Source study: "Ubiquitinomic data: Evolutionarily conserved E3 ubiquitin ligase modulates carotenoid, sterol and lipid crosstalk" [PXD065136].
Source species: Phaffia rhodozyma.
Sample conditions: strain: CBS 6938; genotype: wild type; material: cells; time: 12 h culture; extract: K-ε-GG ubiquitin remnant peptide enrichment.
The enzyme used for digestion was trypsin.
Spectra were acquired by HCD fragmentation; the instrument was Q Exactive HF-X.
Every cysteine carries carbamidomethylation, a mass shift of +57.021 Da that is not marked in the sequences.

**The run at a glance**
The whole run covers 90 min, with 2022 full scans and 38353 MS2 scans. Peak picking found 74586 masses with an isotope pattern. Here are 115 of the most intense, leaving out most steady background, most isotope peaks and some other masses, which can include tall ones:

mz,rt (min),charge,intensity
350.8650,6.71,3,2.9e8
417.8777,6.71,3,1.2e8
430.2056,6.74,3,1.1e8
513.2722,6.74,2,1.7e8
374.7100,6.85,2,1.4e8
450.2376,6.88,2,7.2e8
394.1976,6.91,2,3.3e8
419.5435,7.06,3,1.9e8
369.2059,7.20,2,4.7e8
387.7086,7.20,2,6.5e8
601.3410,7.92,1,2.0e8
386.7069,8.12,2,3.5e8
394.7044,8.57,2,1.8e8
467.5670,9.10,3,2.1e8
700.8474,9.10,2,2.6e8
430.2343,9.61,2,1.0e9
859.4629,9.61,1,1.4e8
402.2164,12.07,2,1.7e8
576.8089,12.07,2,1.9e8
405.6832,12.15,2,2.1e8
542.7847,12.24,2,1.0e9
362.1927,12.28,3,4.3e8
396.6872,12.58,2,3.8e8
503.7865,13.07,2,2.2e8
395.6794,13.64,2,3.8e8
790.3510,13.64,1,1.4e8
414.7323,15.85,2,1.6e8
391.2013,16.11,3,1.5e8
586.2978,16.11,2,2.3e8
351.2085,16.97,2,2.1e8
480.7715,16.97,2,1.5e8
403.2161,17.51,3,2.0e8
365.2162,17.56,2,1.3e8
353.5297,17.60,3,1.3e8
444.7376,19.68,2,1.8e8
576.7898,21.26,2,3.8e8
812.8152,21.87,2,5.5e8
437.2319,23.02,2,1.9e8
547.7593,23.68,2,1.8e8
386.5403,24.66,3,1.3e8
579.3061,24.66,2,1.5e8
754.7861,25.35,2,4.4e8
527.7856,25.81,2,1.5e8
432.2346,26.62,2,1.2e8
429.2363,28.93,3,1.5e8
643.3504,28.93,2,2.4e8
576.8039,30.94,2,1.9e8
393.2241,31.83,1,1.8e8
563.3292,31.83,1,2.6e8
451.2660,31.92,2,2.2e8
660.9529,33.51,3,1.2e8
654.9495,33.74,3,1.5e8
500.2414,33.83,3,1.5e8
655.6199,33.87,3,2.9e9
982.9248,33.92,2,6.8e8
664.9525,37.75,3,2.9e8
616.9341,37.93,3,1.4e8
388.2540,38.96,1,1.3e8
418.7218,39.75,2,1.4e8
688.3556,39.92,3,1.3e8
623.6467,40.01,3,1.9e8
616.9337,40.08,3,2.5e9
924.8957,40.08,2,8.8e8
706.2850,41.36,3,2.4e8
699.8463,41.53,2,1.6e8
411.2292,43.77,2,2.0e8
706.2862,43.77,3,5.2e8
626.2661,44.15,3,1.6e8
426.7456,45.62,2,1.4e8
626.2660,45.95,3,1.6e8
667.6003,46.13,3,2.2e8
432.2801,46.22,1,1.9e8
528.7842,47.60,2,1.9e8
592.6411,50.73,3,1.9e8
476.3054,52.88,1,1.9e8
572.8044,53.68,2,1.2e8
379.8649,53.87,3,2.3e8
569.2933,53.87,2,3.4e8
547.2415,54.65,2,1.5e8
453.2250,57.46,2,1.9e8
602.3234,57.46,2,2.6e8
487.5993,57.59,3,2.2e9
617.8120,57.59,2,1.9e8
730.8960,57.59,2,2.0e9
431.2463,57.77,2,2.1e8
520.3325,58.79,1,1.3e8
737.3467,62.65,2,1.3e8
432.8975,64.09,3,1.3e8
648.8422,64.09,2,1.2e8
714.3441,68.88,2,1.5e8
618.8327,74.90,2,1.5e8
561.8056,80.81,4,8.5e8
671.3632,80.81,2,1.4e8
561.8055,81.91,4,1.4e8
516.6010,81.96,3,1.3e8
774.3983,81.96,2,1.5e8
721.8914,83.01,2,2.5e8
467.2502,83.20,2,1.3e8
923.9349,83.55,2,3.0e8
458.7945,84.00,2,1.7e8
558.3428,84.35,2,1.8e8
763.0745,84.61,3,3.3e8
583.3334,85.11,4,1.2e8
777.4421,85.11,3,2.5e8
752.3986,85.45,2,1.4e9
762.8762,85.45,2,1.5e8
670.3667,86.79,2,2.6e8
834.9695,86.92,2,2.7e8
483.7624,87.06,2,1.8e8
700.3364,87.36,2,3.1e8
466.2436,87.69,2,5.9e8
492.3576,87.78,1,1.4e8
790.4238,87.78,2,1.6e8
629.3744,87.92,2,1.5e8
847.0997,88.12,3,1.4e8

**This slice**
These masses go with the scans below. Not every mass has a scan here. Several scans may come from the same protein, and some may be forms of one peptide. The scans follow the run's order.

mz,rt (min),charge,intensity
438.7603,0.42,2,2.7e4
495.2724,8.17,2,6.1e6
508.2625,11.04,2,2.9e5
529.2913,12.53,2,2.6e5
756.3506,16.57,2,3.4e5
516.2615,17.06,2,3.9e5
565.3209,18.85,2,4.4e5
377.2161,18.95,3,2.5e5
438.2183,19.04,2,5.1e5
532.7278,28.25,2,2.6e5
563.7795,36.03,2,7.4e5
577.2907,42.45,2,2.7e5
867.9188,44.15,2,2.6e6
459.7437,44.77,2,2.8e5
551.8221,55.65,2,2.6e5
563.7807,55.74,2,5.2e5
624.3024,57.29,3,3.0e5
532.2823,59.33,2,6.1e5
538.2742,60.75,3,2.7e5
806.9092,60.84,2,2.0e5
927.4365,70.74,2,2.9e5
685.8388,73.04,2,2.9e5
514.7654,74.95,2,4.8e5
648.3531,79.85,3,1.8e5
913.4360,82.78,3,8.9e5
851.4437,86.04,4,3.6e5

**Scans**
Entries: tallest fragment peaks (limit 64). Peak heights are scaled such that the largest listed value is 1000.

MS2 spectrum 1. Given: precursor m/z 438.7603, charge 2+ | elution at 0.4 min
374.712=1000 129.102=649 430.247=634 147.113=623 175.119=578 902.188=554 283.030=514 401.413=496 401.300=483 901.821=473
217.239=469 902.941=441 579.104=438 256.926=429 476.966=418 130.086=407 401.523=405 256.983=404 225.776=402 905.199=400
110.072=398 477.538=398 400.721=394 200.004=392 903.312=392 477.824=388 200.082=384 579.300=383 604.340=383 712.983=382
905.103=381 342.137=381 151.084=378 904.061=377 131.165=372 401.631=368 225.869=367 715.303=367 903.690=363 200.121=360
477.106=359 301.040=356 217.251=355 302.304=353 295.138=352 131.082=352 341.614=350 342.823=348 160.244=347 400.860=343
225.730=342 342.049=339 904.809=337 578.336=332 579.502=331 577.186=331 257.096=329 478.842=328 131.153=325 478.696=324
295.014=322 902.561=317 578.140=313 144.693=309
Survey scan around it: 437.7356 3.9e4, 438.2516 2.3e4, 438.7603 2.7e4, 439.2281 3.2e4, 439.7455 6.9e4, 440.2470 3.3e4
Peak annotations: none made
What it could be: unknown

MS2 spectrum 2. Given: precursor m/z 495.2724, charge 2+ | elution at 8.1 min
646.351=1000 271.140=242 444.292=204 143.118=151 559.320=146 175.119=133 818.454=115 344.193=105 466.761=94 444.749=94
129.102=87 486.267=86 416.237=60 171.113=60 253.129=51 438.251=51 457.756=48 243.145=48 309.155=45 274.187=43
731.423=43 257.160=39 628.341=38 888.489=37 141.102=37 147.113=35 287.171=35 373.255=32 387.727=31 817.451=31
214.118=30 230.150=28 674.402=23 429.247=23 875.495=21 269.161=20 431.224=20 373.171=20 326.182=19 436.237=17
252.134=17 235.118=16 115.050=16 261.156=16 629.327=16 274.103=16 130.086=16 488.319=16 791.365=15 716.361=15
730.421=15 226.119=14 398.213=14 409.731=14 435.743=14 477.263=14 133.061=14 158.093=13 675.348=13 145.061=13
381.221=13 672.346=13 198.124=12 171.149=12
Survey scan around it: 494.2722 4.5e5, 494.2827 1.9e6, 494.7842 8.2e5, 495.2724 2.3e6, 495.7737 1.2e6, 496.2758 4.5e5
Peak annotations:
143.118,internal-AV-28
158.093,y1-17
171.113,internal-AV
175.119,y1
257.160,y2-17
274.103,internal-SDA
274.187,y2
326.182,b2-18
344.193,b2
373.171,internal-SDAV
373.255,y3
431.224,b3
435.743,y7-18^2
436.237,y7-17^2
444.292,y4
444.749,y7^2
486.267,precursor-18^2
559.320,y5
628.341,y6-18
629.327,y6-17
646.351,y6
716.361,b6
888.489,y7
What it could be:
- TK[+114.0429]SDAVVR - confident

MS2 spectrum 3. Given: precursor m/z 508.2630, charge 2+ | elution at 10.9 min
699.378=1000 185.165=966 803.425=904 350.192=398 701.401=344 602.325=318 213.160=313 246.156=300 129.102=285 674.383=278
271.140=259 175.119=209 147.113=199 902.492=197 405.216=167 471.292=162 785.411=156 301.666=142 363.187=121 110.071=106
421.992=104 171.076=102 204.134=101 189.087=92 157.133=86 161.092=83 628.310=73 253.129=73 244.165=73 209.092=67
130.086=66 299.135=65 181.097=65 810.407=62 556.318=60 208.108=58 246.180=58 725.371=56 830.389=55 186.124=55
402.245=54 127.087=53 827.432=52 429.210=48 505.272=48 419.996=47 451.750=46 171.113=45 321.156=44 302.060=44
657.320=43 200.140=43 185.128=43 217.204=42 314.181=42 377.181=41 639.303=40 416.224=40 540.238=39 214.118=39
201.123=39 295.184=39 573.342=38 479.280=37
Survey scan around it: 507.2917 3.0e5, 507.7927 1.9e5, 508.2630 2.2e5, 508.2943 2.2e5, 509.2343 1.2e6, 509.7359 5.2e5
Peak annotations:
161.092,a2
171.076,b2-18
175.119,y1
189.087,b2
299.135,b3-18
301.666,y6^2
314.181,y3-17
350.192,y7^2
405.216,y8-18^2
505.272,y5
602.325,y6
699.378,y7
810.407,y8-17
827.432,y8
What it could be:
- TSQPPSSGVR - confident

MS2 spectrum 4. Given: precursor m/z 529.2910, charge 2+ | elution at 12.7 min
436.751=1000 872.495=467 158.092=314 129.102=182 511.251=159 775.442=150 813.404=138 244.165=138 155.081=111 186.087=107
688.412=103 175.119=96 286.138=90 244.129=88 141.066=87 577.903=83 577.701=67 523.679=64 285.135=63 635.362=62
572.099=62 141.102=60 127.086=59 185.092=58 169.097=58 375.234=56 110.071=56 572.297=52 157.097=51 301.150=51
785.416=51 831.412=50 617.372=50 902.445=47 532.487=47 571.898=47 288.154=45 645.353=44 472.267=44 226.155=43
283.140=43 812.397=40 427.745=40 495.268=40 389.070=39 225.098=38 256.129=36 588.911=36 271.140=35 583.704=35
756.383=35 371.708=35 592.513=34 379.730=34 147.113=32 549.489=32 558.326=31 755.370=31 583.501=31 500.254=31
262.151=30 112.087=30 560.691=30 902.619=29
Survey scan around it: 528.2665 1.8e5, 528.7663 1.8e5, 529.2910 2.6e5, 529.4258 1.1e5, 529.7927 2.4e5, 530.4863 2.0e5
Peak annotations:
112.087,imm R-17
141.102,internal-AP-28
157.097,internal-PS-28
158.092,a2
169.097,internal-AP
175.119,y1
185.092,internal-PS
186.087,b2
256.129,internal-APS
262.151,y2
283.140,b3
375.234,y3
427.745,y7-18^2
436.751,y7^2
472.267,y8^2
617.372,y4
688.412,y5
775.442,y6
872.495,y7
What it could be:
- NAPSAK[+114.0429]LSR - confident

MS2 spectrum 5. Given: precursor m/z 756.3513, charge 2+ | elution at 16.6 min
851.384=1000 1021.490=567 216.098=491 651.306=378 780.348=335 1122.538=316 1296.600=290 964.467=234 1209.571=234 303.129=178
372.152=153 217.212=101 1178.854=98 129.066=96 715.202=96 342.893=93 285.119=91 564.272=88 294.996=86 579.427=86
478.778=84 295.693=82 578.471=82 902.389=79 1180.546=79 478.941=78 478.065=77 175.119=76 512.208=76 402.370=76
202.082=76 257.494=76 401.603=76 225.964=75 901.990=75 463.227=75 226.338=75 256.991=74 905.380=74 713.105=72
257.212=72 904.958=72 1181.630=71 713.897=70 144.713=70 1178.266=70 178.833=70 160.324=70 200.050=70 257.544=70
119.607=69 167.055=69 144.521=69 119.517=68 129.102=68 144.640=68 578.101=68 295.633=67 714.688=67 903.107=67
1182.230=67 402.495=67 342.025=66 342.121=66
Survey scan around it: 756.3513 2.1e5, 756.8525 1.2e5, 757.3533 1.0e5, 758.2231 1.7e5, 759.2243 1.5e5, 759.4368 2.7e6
Peak annotations:
175.119,y1
202.082,internal-NS
216.098,b2
285.119,b3-18
303.129,b3
372.152,b4-18
463.227,y4
564.272,y5
651.306,y6
780.348,y7
851.384,y8
964.467,y9
1021.490,y10
1122.538,y11
1209.571,y12
1296.600,y13
What it could be:
- TNSSTGIAESTNSSR - confident

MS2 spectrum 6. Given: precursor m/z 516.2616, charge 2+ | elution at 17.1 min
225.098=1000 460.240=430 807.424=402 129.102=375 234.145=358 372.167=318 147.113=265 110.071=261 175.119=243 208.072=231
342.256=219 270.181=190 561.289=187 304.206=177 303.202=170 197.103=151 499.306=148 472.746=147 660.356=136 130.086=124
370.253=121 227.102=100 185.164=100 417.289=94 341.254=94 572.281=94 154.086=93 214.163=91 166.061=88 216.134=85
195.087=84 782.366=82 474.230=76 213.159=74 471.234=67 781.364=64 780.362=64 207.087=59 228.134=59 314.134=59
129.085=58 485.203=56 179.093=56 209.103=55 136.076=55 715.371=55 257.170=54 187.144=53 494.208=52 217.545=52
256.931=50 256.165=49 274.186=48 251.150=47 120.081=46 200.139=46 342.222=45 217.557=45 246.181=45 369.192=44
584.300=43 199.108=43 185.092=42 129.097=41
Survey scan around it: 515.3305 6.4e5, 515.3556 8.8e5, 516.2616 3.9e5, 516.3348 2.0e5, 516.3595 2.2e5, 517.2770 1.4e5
Peak annotations:
110.071,imm H
120.081,imm F
129.102,y1-18
130.086,y1-17
147.113,y1
197.103,a2
199.108,internal-TP
207.087,b2-18
216.134,y2-18
225.098,b2
227.102,internal-PE
234.145,y2
314.134,internal-PES
372.167,b3
460.240,y4
471.234,b4
472.746,y8^2
561.289,y5
572.281,b5
660.356,y6
780.362,b7-18
781.364,b7-18 M+1
807.424,y7
What it could be:
- SHFVTPESK - confident

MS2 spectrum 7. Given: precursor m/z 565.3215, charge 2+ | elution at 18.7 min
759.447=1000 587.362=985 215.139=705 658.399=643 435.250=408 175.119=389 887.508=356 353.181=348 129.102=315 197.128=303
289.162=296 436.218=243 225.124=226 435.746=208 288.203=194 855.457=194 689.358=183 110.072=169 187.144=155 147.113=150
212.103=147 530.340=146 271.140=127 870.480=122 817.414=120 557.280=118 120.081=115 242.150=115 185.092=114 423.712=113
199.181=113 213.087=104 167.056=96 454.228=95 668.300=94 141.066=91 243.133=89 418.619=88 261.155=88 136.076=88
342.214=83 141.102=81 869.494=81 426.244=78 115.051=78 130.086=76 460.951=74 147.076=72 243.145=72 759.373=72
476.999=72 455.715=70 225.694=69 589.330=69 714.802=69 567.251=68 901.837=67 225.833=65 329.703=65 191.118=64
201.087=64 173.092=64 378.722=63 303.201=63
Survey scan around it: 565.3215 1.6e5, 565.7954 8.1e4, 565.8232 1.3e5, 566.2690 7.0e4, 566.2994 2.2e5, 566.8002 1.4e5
Peak annotations:
173.092,internal-TA
175.119,y1
215.139,a2
225.124,b2-18
242.150,internal-LQ
243.133,b2
288.203,y2
329.703,y5^2
353.181,b3-18
435.250,y7-18^2
435.746,y7-17^2
454.228,b4-18
530.340,y3
587.362,y4
658.399,y5
759.447,y6
869.494,y7-18
870.480,y7-17
887.508,y7
What it could be:
- ELQTAGK[+114.0429]IR - confident

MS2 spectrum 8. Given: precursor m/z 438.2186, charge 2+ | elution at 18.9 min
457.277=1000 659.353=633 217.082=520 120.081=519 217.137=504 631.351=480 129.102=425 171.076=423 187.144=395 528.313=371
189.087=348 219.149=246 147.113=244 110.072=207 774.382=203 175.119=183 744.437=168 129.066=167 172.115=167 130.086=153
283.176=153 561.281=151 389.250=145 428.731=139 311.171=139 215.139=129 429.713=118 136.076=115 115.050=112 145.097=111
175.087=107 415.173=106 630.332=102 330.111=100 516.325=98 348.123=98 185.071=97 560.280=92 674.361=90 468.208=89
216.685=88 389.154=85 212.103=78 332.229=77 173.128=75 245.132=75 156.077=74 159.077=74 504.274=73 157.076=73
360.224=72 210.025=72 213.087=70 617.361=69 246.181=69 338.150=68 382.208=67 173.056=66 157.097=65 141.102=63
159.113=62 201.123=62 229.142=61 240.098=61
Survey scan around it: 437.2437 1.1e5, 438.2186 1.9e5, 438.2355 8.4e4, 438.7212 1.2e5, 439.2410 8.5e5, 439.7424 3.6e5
Peak annotations:
129.102,y1-18
130.086,y1-17
147.113,y1
189.087,a2
212.103,internal-PGG
217.082,b2
229.142,y5^2
246.181,y2
311.171,internal-PGGV
330.111,b3-18
348.123,b3
360.224,y4
457.277,y5
528.313,y6
659.353,y7
774.382,y8
What it could be:
- TDMAPGGVK - confident

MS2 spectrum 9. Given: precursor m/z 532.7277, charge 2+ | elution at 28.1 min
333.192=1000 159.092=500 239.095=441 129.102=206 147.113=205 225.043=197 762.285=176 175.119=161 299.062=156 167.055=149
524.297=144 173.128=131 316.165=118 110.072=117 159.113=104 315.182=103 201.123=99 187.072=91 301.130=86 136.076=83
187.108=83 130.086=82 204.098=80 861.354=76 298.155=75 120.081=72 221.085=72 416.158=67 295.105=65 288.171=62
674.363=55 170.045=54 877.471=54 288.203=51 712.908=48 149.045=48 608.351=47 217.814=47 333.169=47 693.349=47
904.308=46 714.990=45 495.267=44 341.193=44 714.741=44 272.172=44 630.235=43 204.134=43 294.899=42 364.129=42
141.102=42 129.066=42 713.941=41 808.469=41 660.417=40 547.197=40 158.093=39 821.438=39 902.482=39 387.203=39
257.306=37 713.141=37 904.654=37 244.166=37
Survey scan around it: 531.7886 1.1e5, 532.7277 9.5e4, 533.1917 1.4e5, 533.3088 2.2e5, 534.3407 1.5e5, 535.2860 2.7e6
Peak annotations:
110.072,imm H
136.076,imm Y
187.072,y2-17
204.098,y2
301.130,b2
416.158,b3
547.197,b4
630.235,b5-18
762.285,b6
861.354,b7
What it could be:
- YHDMTNVNA - probable

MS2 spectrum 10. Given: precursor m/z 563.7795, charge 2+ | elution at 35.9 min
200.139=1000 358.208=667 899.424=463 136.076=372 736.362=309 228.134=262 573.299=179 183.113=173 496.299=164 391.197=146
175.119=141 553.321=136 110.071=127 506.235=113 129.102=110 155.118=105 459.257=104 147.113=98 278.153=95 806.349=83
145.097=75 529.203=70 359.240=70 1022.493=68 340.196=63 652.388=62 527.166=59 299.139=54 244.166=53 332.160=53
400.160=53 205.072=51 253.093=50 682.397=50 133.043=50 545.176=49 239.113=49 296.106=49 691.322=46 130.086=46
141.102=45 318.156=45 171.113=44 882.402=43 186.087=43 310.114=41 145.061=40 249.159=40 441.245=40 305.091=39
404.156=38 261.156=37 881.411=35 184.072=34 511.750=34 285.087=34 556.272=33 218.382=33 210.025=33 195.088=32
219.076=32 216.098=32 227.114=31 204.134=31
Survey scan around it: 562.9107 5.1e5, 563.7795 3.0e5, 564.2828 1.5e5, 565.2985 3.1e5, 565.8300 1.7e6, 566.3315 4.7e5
Peak annotations:
129.102,y1-18
130.086,y1-17
136.076,imm Y
147.113,y1
200.139,a2
204.134,y2
216.098,internal-NT
228.134,b2
261.156,y3
340.196,y4-18
358.208,y4
391.197,b3
441.245,y5-18
459.257,y5
556.272,y6-17
573.299,y6
736.362,y7
881.411,y8-18
882.402,y8-17
899.424,y8
What it could be:
- NLYYNTPGGK - confident

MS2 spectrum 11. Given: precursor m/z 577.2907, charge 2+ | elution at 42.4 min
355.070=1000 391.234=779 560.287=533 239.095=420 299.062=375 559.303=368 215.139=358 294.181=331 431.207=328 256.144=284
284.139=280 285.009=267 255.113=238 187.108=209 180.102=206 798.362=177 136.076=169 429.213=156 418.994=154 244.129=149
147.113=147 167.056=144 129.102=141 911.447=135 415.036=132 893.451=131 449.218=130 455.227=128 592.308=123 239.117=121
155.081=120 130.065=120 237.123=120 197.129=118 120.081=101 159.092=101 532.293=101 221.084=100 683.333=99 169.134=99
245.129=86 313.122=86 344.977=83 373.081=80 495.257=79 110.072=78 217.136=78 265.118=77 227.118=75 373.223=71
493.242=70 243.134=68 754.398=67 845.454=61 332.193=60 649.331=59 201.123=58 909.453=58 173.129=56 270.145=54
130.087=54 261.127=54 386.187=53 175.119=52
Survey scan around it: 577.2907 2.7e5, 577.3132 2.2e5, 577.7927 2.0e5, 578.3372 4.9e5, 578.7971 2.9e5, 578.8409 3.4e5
Peak annotations:
129.102,y1-18
130.087,y1-17
136.076,imm Y
147.113,y1
215.139,a2
243.134,b2
332.193,y3
495.257,y4
683.333,y6
798.362,y7
911.447,y8
What it could be:
- EILDTSYGQK - probable

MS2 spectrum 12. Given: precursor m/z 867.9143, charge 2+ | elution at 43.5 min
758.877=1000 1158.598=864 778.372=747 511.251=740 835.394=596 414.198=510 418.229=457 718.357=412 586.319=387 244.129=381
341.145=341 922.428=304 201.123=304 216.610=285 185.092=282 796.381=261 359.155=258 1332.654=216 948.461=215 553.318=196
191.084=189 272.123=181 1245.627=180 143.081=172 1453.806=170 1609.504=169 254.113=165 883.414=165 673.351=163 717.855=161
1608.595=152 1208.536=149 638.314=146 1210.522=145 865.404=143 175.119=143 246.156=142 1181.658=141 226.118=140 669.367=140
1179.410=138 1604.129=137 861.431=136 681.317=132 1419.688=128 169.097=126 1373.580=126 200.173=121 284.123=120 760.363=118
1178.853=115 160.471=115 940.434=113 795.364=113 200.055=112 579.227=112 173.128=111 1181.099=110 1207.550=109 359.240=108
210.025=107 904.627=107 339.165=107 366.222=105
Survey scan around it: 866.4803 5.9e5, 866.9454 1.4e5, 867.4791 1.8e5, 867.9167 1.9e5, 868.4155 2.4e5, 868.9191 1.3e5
Peak annotations:
191.084,a2
254.113,internal-PSS-18
272.123,internal-PSS
359.155,internal-PSSS
418.229,y4
586.319,y6
673.351,y7
758.877,y16^2
861.431,y9
948.461,y10
1158.598,y12
1245.627,y13
1332.654,y14
1419.688,y15
What it could be:
- SMPSSSPLSSTSPAPSSK - confident

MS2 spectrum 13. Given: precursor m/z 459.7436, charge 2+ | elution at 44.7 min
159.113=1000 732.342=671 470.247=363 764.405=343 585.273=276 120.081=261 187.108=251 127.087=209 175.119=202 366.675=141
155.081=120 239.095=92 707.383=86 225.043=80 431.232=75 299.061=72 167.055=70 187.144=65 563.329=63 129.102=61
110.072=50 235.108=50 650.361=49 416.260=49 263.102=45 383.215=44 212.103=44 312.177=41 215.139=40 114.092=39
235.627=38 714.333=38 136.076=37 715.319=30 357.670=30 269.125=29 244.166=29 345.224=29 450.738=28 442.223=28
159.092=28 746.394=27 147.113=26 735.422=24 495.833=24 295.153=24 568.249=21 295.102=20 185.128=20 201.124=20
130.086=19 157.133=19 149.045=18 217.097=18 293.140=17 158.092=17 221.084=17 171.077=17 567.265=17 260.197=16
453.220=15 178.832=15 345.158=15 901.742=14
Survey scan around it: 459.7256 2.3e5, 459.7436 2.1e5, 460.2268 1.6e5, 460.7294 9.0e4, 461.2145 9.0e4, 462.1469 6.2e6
Peak annotations:
120.081,imm F
127.087,a2
155.081,b2
158.092,y1-17
175.119,y1
212.103,b3
269.125,b4
345.224,y3
416.260,y4
431.232,y9^2
450.738,precursor-18^2
563.329,y5
650.361,y6
707.383,y7
746.394,y8-18
764.405,y8
What it could be:
- GPGGSFAGLR - confident

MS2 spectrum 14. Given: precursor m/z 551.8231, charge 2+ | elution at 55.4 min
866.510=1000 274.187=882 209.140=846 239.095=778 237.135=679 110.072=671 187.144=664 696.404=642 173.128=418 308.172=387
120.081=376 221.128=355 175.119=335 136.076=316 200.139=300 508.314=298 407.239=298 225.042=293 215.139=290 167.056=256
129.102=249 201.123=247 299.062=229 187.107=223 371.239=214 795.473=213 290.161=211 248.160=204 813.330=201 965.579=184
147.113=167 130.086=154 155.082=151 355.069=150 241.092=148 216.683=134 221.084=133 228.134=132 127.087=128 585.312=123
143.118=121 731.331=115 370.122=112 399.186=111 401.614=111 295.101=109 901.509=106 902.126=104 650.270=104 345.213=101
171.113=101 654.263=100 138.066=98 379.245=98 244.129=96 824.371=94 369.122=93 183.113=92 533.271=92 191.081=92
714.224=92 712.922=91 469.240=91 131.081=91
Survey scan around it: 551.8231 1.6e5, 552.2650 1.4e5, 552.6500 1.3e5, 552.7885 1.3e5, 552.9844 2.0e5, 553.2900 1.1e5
Peak annotations:
110.072,imm H
143.118,internal-VA-28
171.113,internal-VA
175.119,y1
209.140,a2
237.135,b2
274.187,y2
290.161,b3-18
308.172,b3
379.245,a4
407.239,b4
469.240,y4-17
696.404,y6
795.473,y7
866.510,y8
965.579,y9
What it could be:
- HVAVPLPDVR - confident

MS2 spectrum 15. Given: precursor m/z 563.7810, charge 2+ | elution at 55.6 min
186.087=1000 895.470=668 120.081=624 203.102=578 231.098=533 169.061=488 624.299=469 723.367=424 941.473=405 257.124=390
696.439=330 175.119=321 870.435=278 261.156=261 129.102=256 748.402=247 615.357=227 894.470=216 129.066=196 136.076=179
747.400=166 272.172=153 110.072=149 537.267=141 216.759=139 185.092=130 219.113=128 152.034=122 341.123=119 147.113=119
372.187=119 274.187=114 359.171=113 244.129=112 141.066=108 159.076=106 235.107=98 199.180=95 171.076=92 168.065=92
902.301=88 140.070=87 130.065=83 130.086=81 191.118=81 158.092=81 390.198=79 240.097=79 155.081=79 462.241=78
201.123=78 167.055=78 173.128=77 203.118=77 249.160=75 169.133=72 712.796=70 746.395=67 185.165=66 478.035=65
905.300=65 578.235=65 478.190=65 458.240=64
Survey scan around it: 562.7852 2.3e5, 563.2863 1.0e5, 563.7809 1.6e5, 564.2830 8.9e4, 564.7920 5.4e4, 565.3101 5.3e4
Peak annotations:
120.081,imm F
129.102,y1-18
130.086,y1-17
147.113,y1
158.092,a2
169.061,b2-17
186.087,b2
191.118,internal-AF-28
219.113,internal-AF
235.107,internal-SF
240.097,b3-17
244.129,y2-17
257.124,b3
261.156,y2
372.187,y3-18
390.198,y3
478.190,internal-SFEN
537.267,y4
624.299,y5
723.367,y6
870.435,y7
941.473,y8
What it could be:
- GQAFVSFENK - confident

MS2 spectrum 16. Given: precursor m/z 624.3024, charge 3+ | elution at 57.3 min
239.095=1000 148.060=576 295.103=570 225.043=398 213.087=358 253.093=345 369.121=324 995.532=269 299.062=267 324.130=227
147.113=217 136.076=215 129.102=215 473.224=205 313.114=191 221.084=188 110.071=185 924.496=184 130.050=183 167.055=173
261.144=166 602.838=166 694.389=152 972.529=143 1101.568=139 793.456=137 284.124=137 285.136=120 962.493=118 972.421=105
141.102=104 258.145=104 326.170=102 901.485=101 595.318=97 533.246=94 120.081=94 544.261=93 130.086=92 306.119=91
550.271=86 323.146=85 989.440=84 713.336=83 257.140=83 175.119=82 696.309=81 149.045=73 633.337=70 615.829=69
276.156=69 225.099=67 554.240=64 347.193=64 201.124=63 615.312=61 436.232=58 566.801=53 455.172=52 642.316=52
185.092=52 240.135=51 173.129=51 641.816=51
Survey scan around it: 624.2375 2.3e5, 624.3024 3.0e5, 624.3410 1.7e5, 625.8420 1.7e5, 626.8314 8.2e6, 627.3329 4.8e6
Peak annotations:
110.071,imm H
130.050,y1-18
136.076,imm Y
148.060,y1
261.144,y2
284.124,internal-APD
306.119,b3-17
323.146,b3
326.170,internal-PDL
436.232,b4
473.224,y4
533.246,b5-17
544.261,y5
550.271,b5
696.309,b6-17
713.336,b6
972.421,b9
What it could be:
- QGHINYSDGK[+114.0429]IAPDLE - confident

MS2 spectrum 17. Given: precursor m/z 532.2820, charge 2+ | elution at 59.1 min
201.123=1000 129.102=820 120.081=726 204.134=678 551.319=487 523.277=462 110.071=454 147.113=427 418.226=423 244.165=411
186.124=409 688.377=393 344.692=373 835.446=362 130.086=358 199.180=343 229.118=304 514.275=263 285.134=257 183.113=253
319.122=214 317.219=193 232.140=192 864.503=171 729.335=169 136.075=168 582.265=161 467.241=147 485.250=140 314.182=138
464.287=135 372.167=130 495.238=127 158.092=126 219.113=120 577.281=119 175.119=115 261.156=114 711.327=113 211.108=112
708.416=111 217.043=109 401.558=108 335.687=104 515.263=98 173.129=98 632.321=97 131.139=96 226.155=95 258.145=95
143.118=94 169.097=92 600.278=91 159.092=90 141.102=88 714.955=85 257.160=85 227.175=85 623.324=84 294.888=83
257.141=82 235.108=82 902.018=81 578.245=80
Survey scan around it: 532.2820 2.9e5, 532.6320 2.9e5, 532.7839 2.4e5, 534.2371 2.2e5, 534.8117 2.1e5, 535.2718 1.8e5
Peak annotations:
110.071,imm H
120.081,imm F
129.102,y1-18
130.086,y1-17
147.113,y1
186.124,y2-18
201.123,a2
204.134,y2
211.108,b2-18
229.118,b2
235.108,internal-SF
257.141,internal-FH-28
285.134,internal-FH
317.219,y3
335.687,y6-18^2
344.692,y6^2
372.167,internal-FHS
418.226,y7^2
464.287,y4
485.250,internal-HSFL
495.238,b4-18
523.277,precursor-18^2
551.319,y5
582.265,b5-18
600.278,b5
688.377,y6
729.335,b6-18
835.446,y7
What it could be:
- EVFHSFLGK - confident

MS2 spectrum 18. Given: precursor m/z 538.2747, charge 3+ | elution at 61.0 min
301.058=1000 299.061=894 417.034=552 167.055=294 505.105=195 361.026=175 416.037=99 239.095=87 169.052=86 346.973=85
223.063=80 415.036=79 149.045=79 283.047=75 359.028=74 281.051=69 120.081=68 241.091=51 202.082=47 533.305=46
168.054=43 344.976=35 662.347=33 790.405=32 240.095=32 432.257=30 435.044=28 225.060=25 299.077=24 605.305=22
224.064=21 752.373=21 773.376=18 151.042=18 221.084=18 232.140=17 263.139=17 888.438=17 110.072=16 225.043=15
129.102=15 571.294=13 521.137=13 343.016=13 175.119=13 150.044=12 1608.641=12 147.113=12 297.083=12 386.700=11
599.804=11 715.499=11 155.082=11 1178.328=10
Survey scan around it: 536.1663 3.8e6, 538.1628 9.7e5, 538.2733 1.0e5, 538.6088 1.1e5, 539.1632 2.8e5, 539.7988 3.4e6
Peak annotations:
120.081,imm F
175.119,y1
232.140,y2
386.700,y7-18^2
432.257,y4
533.305,y5
605.305,b4
662.347,y6
752.373,b5
773.376,y7-17
790.405,y7
What it could be:
- K[+114.0429]TFNFAQETSIGR - probable

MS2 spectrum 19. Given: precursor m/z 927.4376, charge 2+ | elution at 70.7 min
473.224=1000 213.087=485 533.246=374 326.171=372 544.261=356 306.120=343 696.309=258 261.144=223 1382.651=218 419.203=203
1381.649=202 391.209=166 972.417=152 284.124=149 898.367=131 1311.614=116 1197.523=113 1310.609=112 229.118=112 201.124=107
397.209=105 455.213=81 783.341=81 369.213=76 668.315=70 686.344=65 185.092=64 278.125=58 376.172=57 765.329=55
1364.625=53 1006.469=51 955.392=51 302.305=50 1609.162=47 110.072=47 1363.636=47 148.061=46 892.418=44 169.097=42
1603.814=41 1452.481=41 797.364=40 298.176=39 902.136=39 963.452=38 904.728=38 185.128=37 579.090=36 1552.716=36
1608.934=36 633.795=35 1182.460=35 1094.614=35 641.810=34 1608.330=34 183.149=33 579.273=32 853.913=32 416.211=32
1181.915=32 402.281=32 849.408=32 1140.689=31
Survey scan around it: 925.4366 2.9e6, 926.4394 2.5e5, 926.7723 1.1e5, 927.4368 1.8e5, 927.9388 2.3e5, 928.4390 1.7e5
Relative to scan 16, this peptide measures about 17.02 Da lighter. Recurring here: scan 16's y1, y2, y4 and y5. Moved by the same mass: scan 16's b3 to 306.120, b4 to 419.203, b5 to 533.246, b6 to 696.309, b9 to 955.392.
Peak annotations:
110.072,imm H
148.061,y1
169.097,internal-AP
185.092,internal-PD-28
185.128,internal-IA
201.124,internal-DL-28
213.087,internal-PD
229.118,internal-DL
261.144,y2
278.125,a3
284.124,internal-APD
306.120,b3
326.171,internal-PDL
376.172,y3
391.209,a4
397.209,internal-IAPD
419.203,b4
455.213,y4-18
473.224,y4
533.246,b5
544.261,y5
668.315,a6
696.309,b6
765.329,b7-18
783.341,b7
797.364,b14^2
853.913,b15^2
898.367,b8
955.392,b9
1197.523,b10
1310.609,b11
1311.614,b11 M+1
1363.636,b12-18
1364.625,b12-17
1381.649,b12
1382.651,b12 M+1
What it could be:
- [-17.0265]-QGHINYSDGK[+114.0429]IAPDLE - confident

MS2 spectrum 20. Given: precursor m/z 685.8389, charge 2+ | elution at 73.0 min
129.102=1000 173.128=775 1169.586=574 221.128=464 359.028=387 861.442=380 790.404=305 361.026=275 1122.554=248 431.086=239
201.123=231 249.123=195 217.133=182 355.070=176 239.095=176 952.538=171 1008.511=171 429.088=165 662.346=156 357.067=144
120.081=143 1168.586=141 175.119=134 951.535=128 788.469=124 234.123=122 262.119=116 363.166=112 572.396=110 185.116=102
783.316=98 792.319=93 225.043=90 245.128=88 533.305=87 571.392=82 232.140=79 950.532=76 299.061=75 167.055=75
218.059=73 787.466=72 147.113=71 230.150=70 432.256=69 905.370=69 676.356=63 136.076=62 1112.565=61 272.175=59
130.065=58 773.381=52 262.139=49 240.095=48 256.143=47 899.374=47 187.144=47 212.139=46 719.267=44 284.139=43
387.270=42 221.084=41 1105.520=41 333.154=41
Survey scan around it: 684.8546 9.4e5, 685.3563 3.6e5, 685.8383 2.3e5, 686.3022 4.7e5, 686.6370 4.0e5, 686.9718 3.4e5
Against scan 18, this peptide measures about 242.14 Da lighter. The peaks in common include scan 18's y1, y2, y4, y5, y6 and y7. Shifted by that mass: scan 18's b4 to 363.166 (b3 here).
Peak annotations:
120.081,imm F
175.119,y1
221.128,a2
232.140,y2
249.123,b2
333.154,internal-NFA
363.166,b3
432.256,y4
533.305,y5
662.346,y6
773.381,y7-17
790.404,y7
861.442,y8
1008.511,y9
1105.520,y10-17
1122.554,y10
What it could be:
- TFNFAQETSIGR - confident
Likely co-fragmented peptide: TVGCYTDAIVLR, charge 2, m/z 684.35; its peaks: b2 201.123, y3 387.270, y5 571.392, y7 787.466, y8 950.532

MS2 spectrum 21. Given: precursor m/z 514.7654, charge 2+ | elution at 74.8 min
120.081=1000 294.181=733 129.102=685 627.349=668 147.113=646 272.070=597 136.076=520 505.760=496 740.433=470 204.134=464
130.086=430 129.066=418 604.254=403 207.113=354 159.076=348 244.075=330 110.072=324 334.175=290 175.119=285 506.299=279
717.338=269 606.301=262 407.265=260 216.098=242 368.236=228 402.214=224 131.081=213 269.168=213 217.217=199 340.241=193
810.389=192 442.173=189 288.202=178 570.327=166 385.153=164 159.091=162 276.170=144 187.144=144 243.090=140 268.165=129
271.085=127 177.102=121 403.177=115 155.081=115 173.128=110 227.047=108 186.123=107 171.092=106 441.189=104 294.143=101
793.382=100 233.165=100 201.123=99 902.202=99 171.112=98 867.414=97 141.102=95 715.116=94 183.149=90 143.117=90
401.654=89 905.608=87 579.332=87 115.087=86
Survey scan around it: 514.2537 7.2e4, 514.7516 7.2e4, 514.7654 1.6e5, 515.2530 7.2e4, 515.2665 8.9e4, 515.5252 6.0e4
Peak annotations:
120.081,imm F
129.102,y1-18
130.086,y1-17
136.076,imm Y
143.117,internal-LG-28
147.113,y1
171.112,internal-LG
271.085,b2-18
272.070,b2-17
276.170,y2-18
294.181,y2
334.175,internal-LGY
385.153,b3-17
407.265,y3
441.189,b4-18
442.173,b4-17
505.760,precursor-18^2
570.327,y4
604.254,b5-18
627.349,y5
717.338,b6-18
740.433,y6
What it could be:
- QCLGYLFK - confident

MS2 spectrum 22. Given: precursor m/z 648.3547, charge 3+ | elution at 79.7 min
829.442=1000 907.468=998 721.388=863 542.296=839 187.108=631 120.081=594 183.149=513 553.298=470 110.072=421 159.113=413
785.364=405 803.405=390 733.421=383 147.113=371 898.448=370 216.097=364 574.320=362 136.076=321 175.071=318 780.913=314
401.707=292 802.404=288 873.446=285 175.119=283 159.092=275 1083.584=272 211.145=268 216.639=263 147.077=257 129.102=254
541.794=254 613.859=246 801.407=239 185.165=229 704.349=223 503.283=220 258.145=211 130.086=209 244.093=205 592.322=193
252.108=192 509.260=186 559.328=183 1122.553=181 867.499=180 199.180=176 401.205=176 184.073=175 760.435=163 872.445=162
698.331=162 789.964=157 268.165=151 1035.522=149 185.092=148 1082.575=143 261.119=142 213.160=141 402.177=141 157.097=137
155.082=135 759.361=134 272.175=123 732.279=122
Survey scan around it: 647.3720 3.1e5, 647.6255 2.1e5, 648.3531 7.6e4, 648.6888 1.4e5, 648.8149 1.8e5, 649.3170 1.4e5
Peak annotations:
110.072,imm H
159.113,a2
175.119,y1
187.108,b2
268.165,b3-18
541.794,y10^2
553.298,y16^3
698.331,y6
780.913,y15^2
785.364,y7
829.442,y16^2
898.448,y8
1082.575,y10
What it could be:
- SVVPPLGPNAILSASNHNR - probable

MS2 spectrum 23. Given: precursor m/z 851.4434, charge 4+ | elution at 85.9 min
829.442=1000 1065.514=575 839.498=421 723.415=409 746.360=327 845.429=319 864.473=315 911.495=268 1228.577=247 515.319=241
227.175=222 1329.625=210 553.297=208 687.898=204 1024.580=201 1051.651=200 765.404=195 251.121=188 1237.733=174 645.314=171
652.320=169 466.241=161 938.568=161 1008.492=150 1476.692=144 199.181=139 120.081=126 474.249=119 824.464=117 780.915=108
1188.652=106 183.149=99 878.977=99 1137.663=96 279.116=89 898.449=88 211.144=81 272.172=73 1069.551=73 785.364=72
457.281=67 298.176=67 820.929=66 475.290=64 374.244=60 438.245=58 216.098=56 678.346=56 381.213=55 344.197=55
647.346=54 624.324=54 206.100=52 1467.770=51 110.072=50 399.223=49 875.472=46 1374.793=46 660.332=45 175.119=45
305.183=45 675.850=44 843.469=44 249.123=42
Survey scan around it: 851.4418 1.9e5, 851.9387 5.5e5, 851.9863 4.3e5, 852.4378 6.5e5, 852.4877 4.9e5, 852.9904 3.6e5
Against scan 22, the neutral mass is about 1459.70 Da heavier. The peaks in common include that scan's y1, y7, y8, y15^2, y16^2 and y16^3.
Peak annotations:
110.072,imm H
120.081,imm F
175.119,y1
251.121,a2
279.116,b2
298.176,internal-PLS
399.223,internal-PLST
553.297,y16^3
675.850,y13^2
780.915,y15^2
785.364,y7
820.929,y16-17^2
829.442,y16^2
878.977,y17^2
898.449,y8
What it could be:
- MFPLSTPEVDTK[+114.0429]SVVPPLGPNAILSASNHNR - probable

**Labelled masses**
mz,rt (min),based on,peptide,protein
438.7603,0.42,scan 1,unknown,-
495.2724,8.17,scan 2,TK[+114.0429]SDAVVR,Rna-binding domain-containing protein (A0A0F7SUY5)
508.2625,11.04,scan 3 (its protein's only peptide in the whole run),TSQPPSSGVR,"Inositol phospholipid synthesis protein, Scs3p (A0A0F7SRJ4) (rests on one peptide)"
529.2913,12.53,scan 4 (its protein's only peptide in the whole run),NAPSAK[+114.0429]LSR,Uncharacterized protein (A0A0F7SG37) (rests on one peptide)
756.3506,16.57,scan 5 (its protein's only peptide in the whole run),TNSSTGIAESTNSSR,Cyclin-dependent protein kinase regulator (A0A0F7SVN9) (rests on one peptide)
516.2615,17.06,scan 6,SHFVTPESK,Atp-dependent peptidase (A0A0F7SUQ3)
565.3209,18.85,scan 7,ELQTAGK[+114.0429]IR,"Voltage-gated shaker-like K channel, subunit beta/KCNAB (A0A0F7SQ82)"
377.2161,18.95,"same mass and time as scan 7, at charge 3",ELQTAGK[+114.0429]IR,"Voltage-gated shaker-like K channel, subunit beta/KCNAB (A0A0F7SQ82)"
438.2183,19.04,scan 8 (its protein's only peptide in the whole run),TDMAPGGVK,Dehydrogenases with different specificities (Related to short-chain alcohol dehydrogenases) (A0A0F7SMX3) (rests on one peptide)
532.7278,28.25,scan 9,YHDMTNVNA,"Voltage-gated shaker-like K channel, subunit beta/KCNAB (A0A0F7SQ82)"
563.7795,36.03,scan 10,NLYYNTPGGK,"(2E,6E)-farnesyl diphosphate synthase (A0A0F7SU29)"
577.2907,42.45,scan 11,EILDTSYGQK,"(2E,6E)-farnesyl diphosphate synthase (A0A0F7SU29)"
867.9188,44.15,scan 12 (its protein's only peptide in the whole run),SMPSSSPLSSTSPAPSSK,Molecular chaperone (DnaJ superfamily) (A0A0F7SJ92) (rests on one peptide)
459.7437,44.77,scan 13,GPGGSFAGLR,"Voltage-gated shaker-like K channel, subunit beta/KCNAB (A0A0F7SQ82)"
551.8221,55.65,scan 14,HVAVPLPDVR,Atp-dependent peptidase (A0A0F7SUQ3)
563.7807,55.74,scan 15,GQAFVSFENK,Rna-binding domain-containing protein (A0A0F7SUY5)
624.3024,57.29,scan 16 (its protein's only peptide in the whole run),QGHINYSDGK[+114.0429]IAPDLE,Uncharacterized protein (A0A0F7SQZ8) (rests on one peptide)
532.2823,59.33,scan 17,EVFHSFLGK,"(2E,6E)-farnesyl diphosphate synthase (A0A0F7SU29)"
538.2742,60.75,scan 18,K[+114.0429]TFNFAQETSIGR,Ubiquitin domain (A0A0F7SKS9)
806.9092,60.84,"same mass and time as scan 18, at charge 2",K[+114.0429]TFNFAQETSIGR,Ubiquitin domain (A0A0F7SKS9)
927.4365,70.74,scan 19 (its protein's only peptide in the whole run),[-17.0265]-QGHINYSDGK[+114.0429]IAPDLE,Uncharacterized protein (A0A0F7SQZ8) (rests on one peptide)
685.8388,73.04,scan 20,TFNFAQETSIGR,Ubiquitin domain (A0A0F7SKS9)
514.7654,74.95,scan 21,QCLGYLFK,Rna-binding domain-containing protein (A0A0F7SUY5)
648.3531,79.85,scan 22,SVVPPLGPNAILSASNHNR,Ubiquitin domain (A0A0F7SKS9)
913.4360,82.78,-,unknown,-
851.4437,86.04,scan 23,MFPLSTPEVDTK[+114.0429]SVVPPLGPNAILSASNHNR,Ubiquitin domain (A0A0F7SKS9)

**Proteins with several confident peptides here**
- Scans 2, 15 and 21: 3 peptides of Rna-binding domain-containing protein (A0A0F7SUY5, Phaffia rhodozyma). These scans cover residues 134-141, 159-168 and 195-202 of its 360 residues.
- Scans 6 and 14: 2 peptides of Atp-dependent peptidase (A0A0F7SUQ3, Phaffia rhodozyma). These scans cover residues 478-487 and 562-570 of its 764 residues.
- Scans 7, 9 and 13: 3 peptides of Voltage-gated shaker-like K channel, subunit beta/KCNAB (A0A0F7SQ82, Phaffia rhodozyma). These scans cover residues 83-92, 137-145 and 313-321 of its 321 residues.
- Scans 10, 11 and 17: 3 peptides of (2E,6E)-farnesyl diphosphate synthase (A0A0F7SU29, Phaffia rhodozyma). These scans cover residues 46-55, 283-292 and 341-349 of its 355 residues.
- Scans 18, 20, 22 and 23: 4 peptides of Ubiquitin domain (A0A0F7SKS9, Phaffia rhodozyma). These scans cover residues 37-49 and 110-140 of its 185 residues.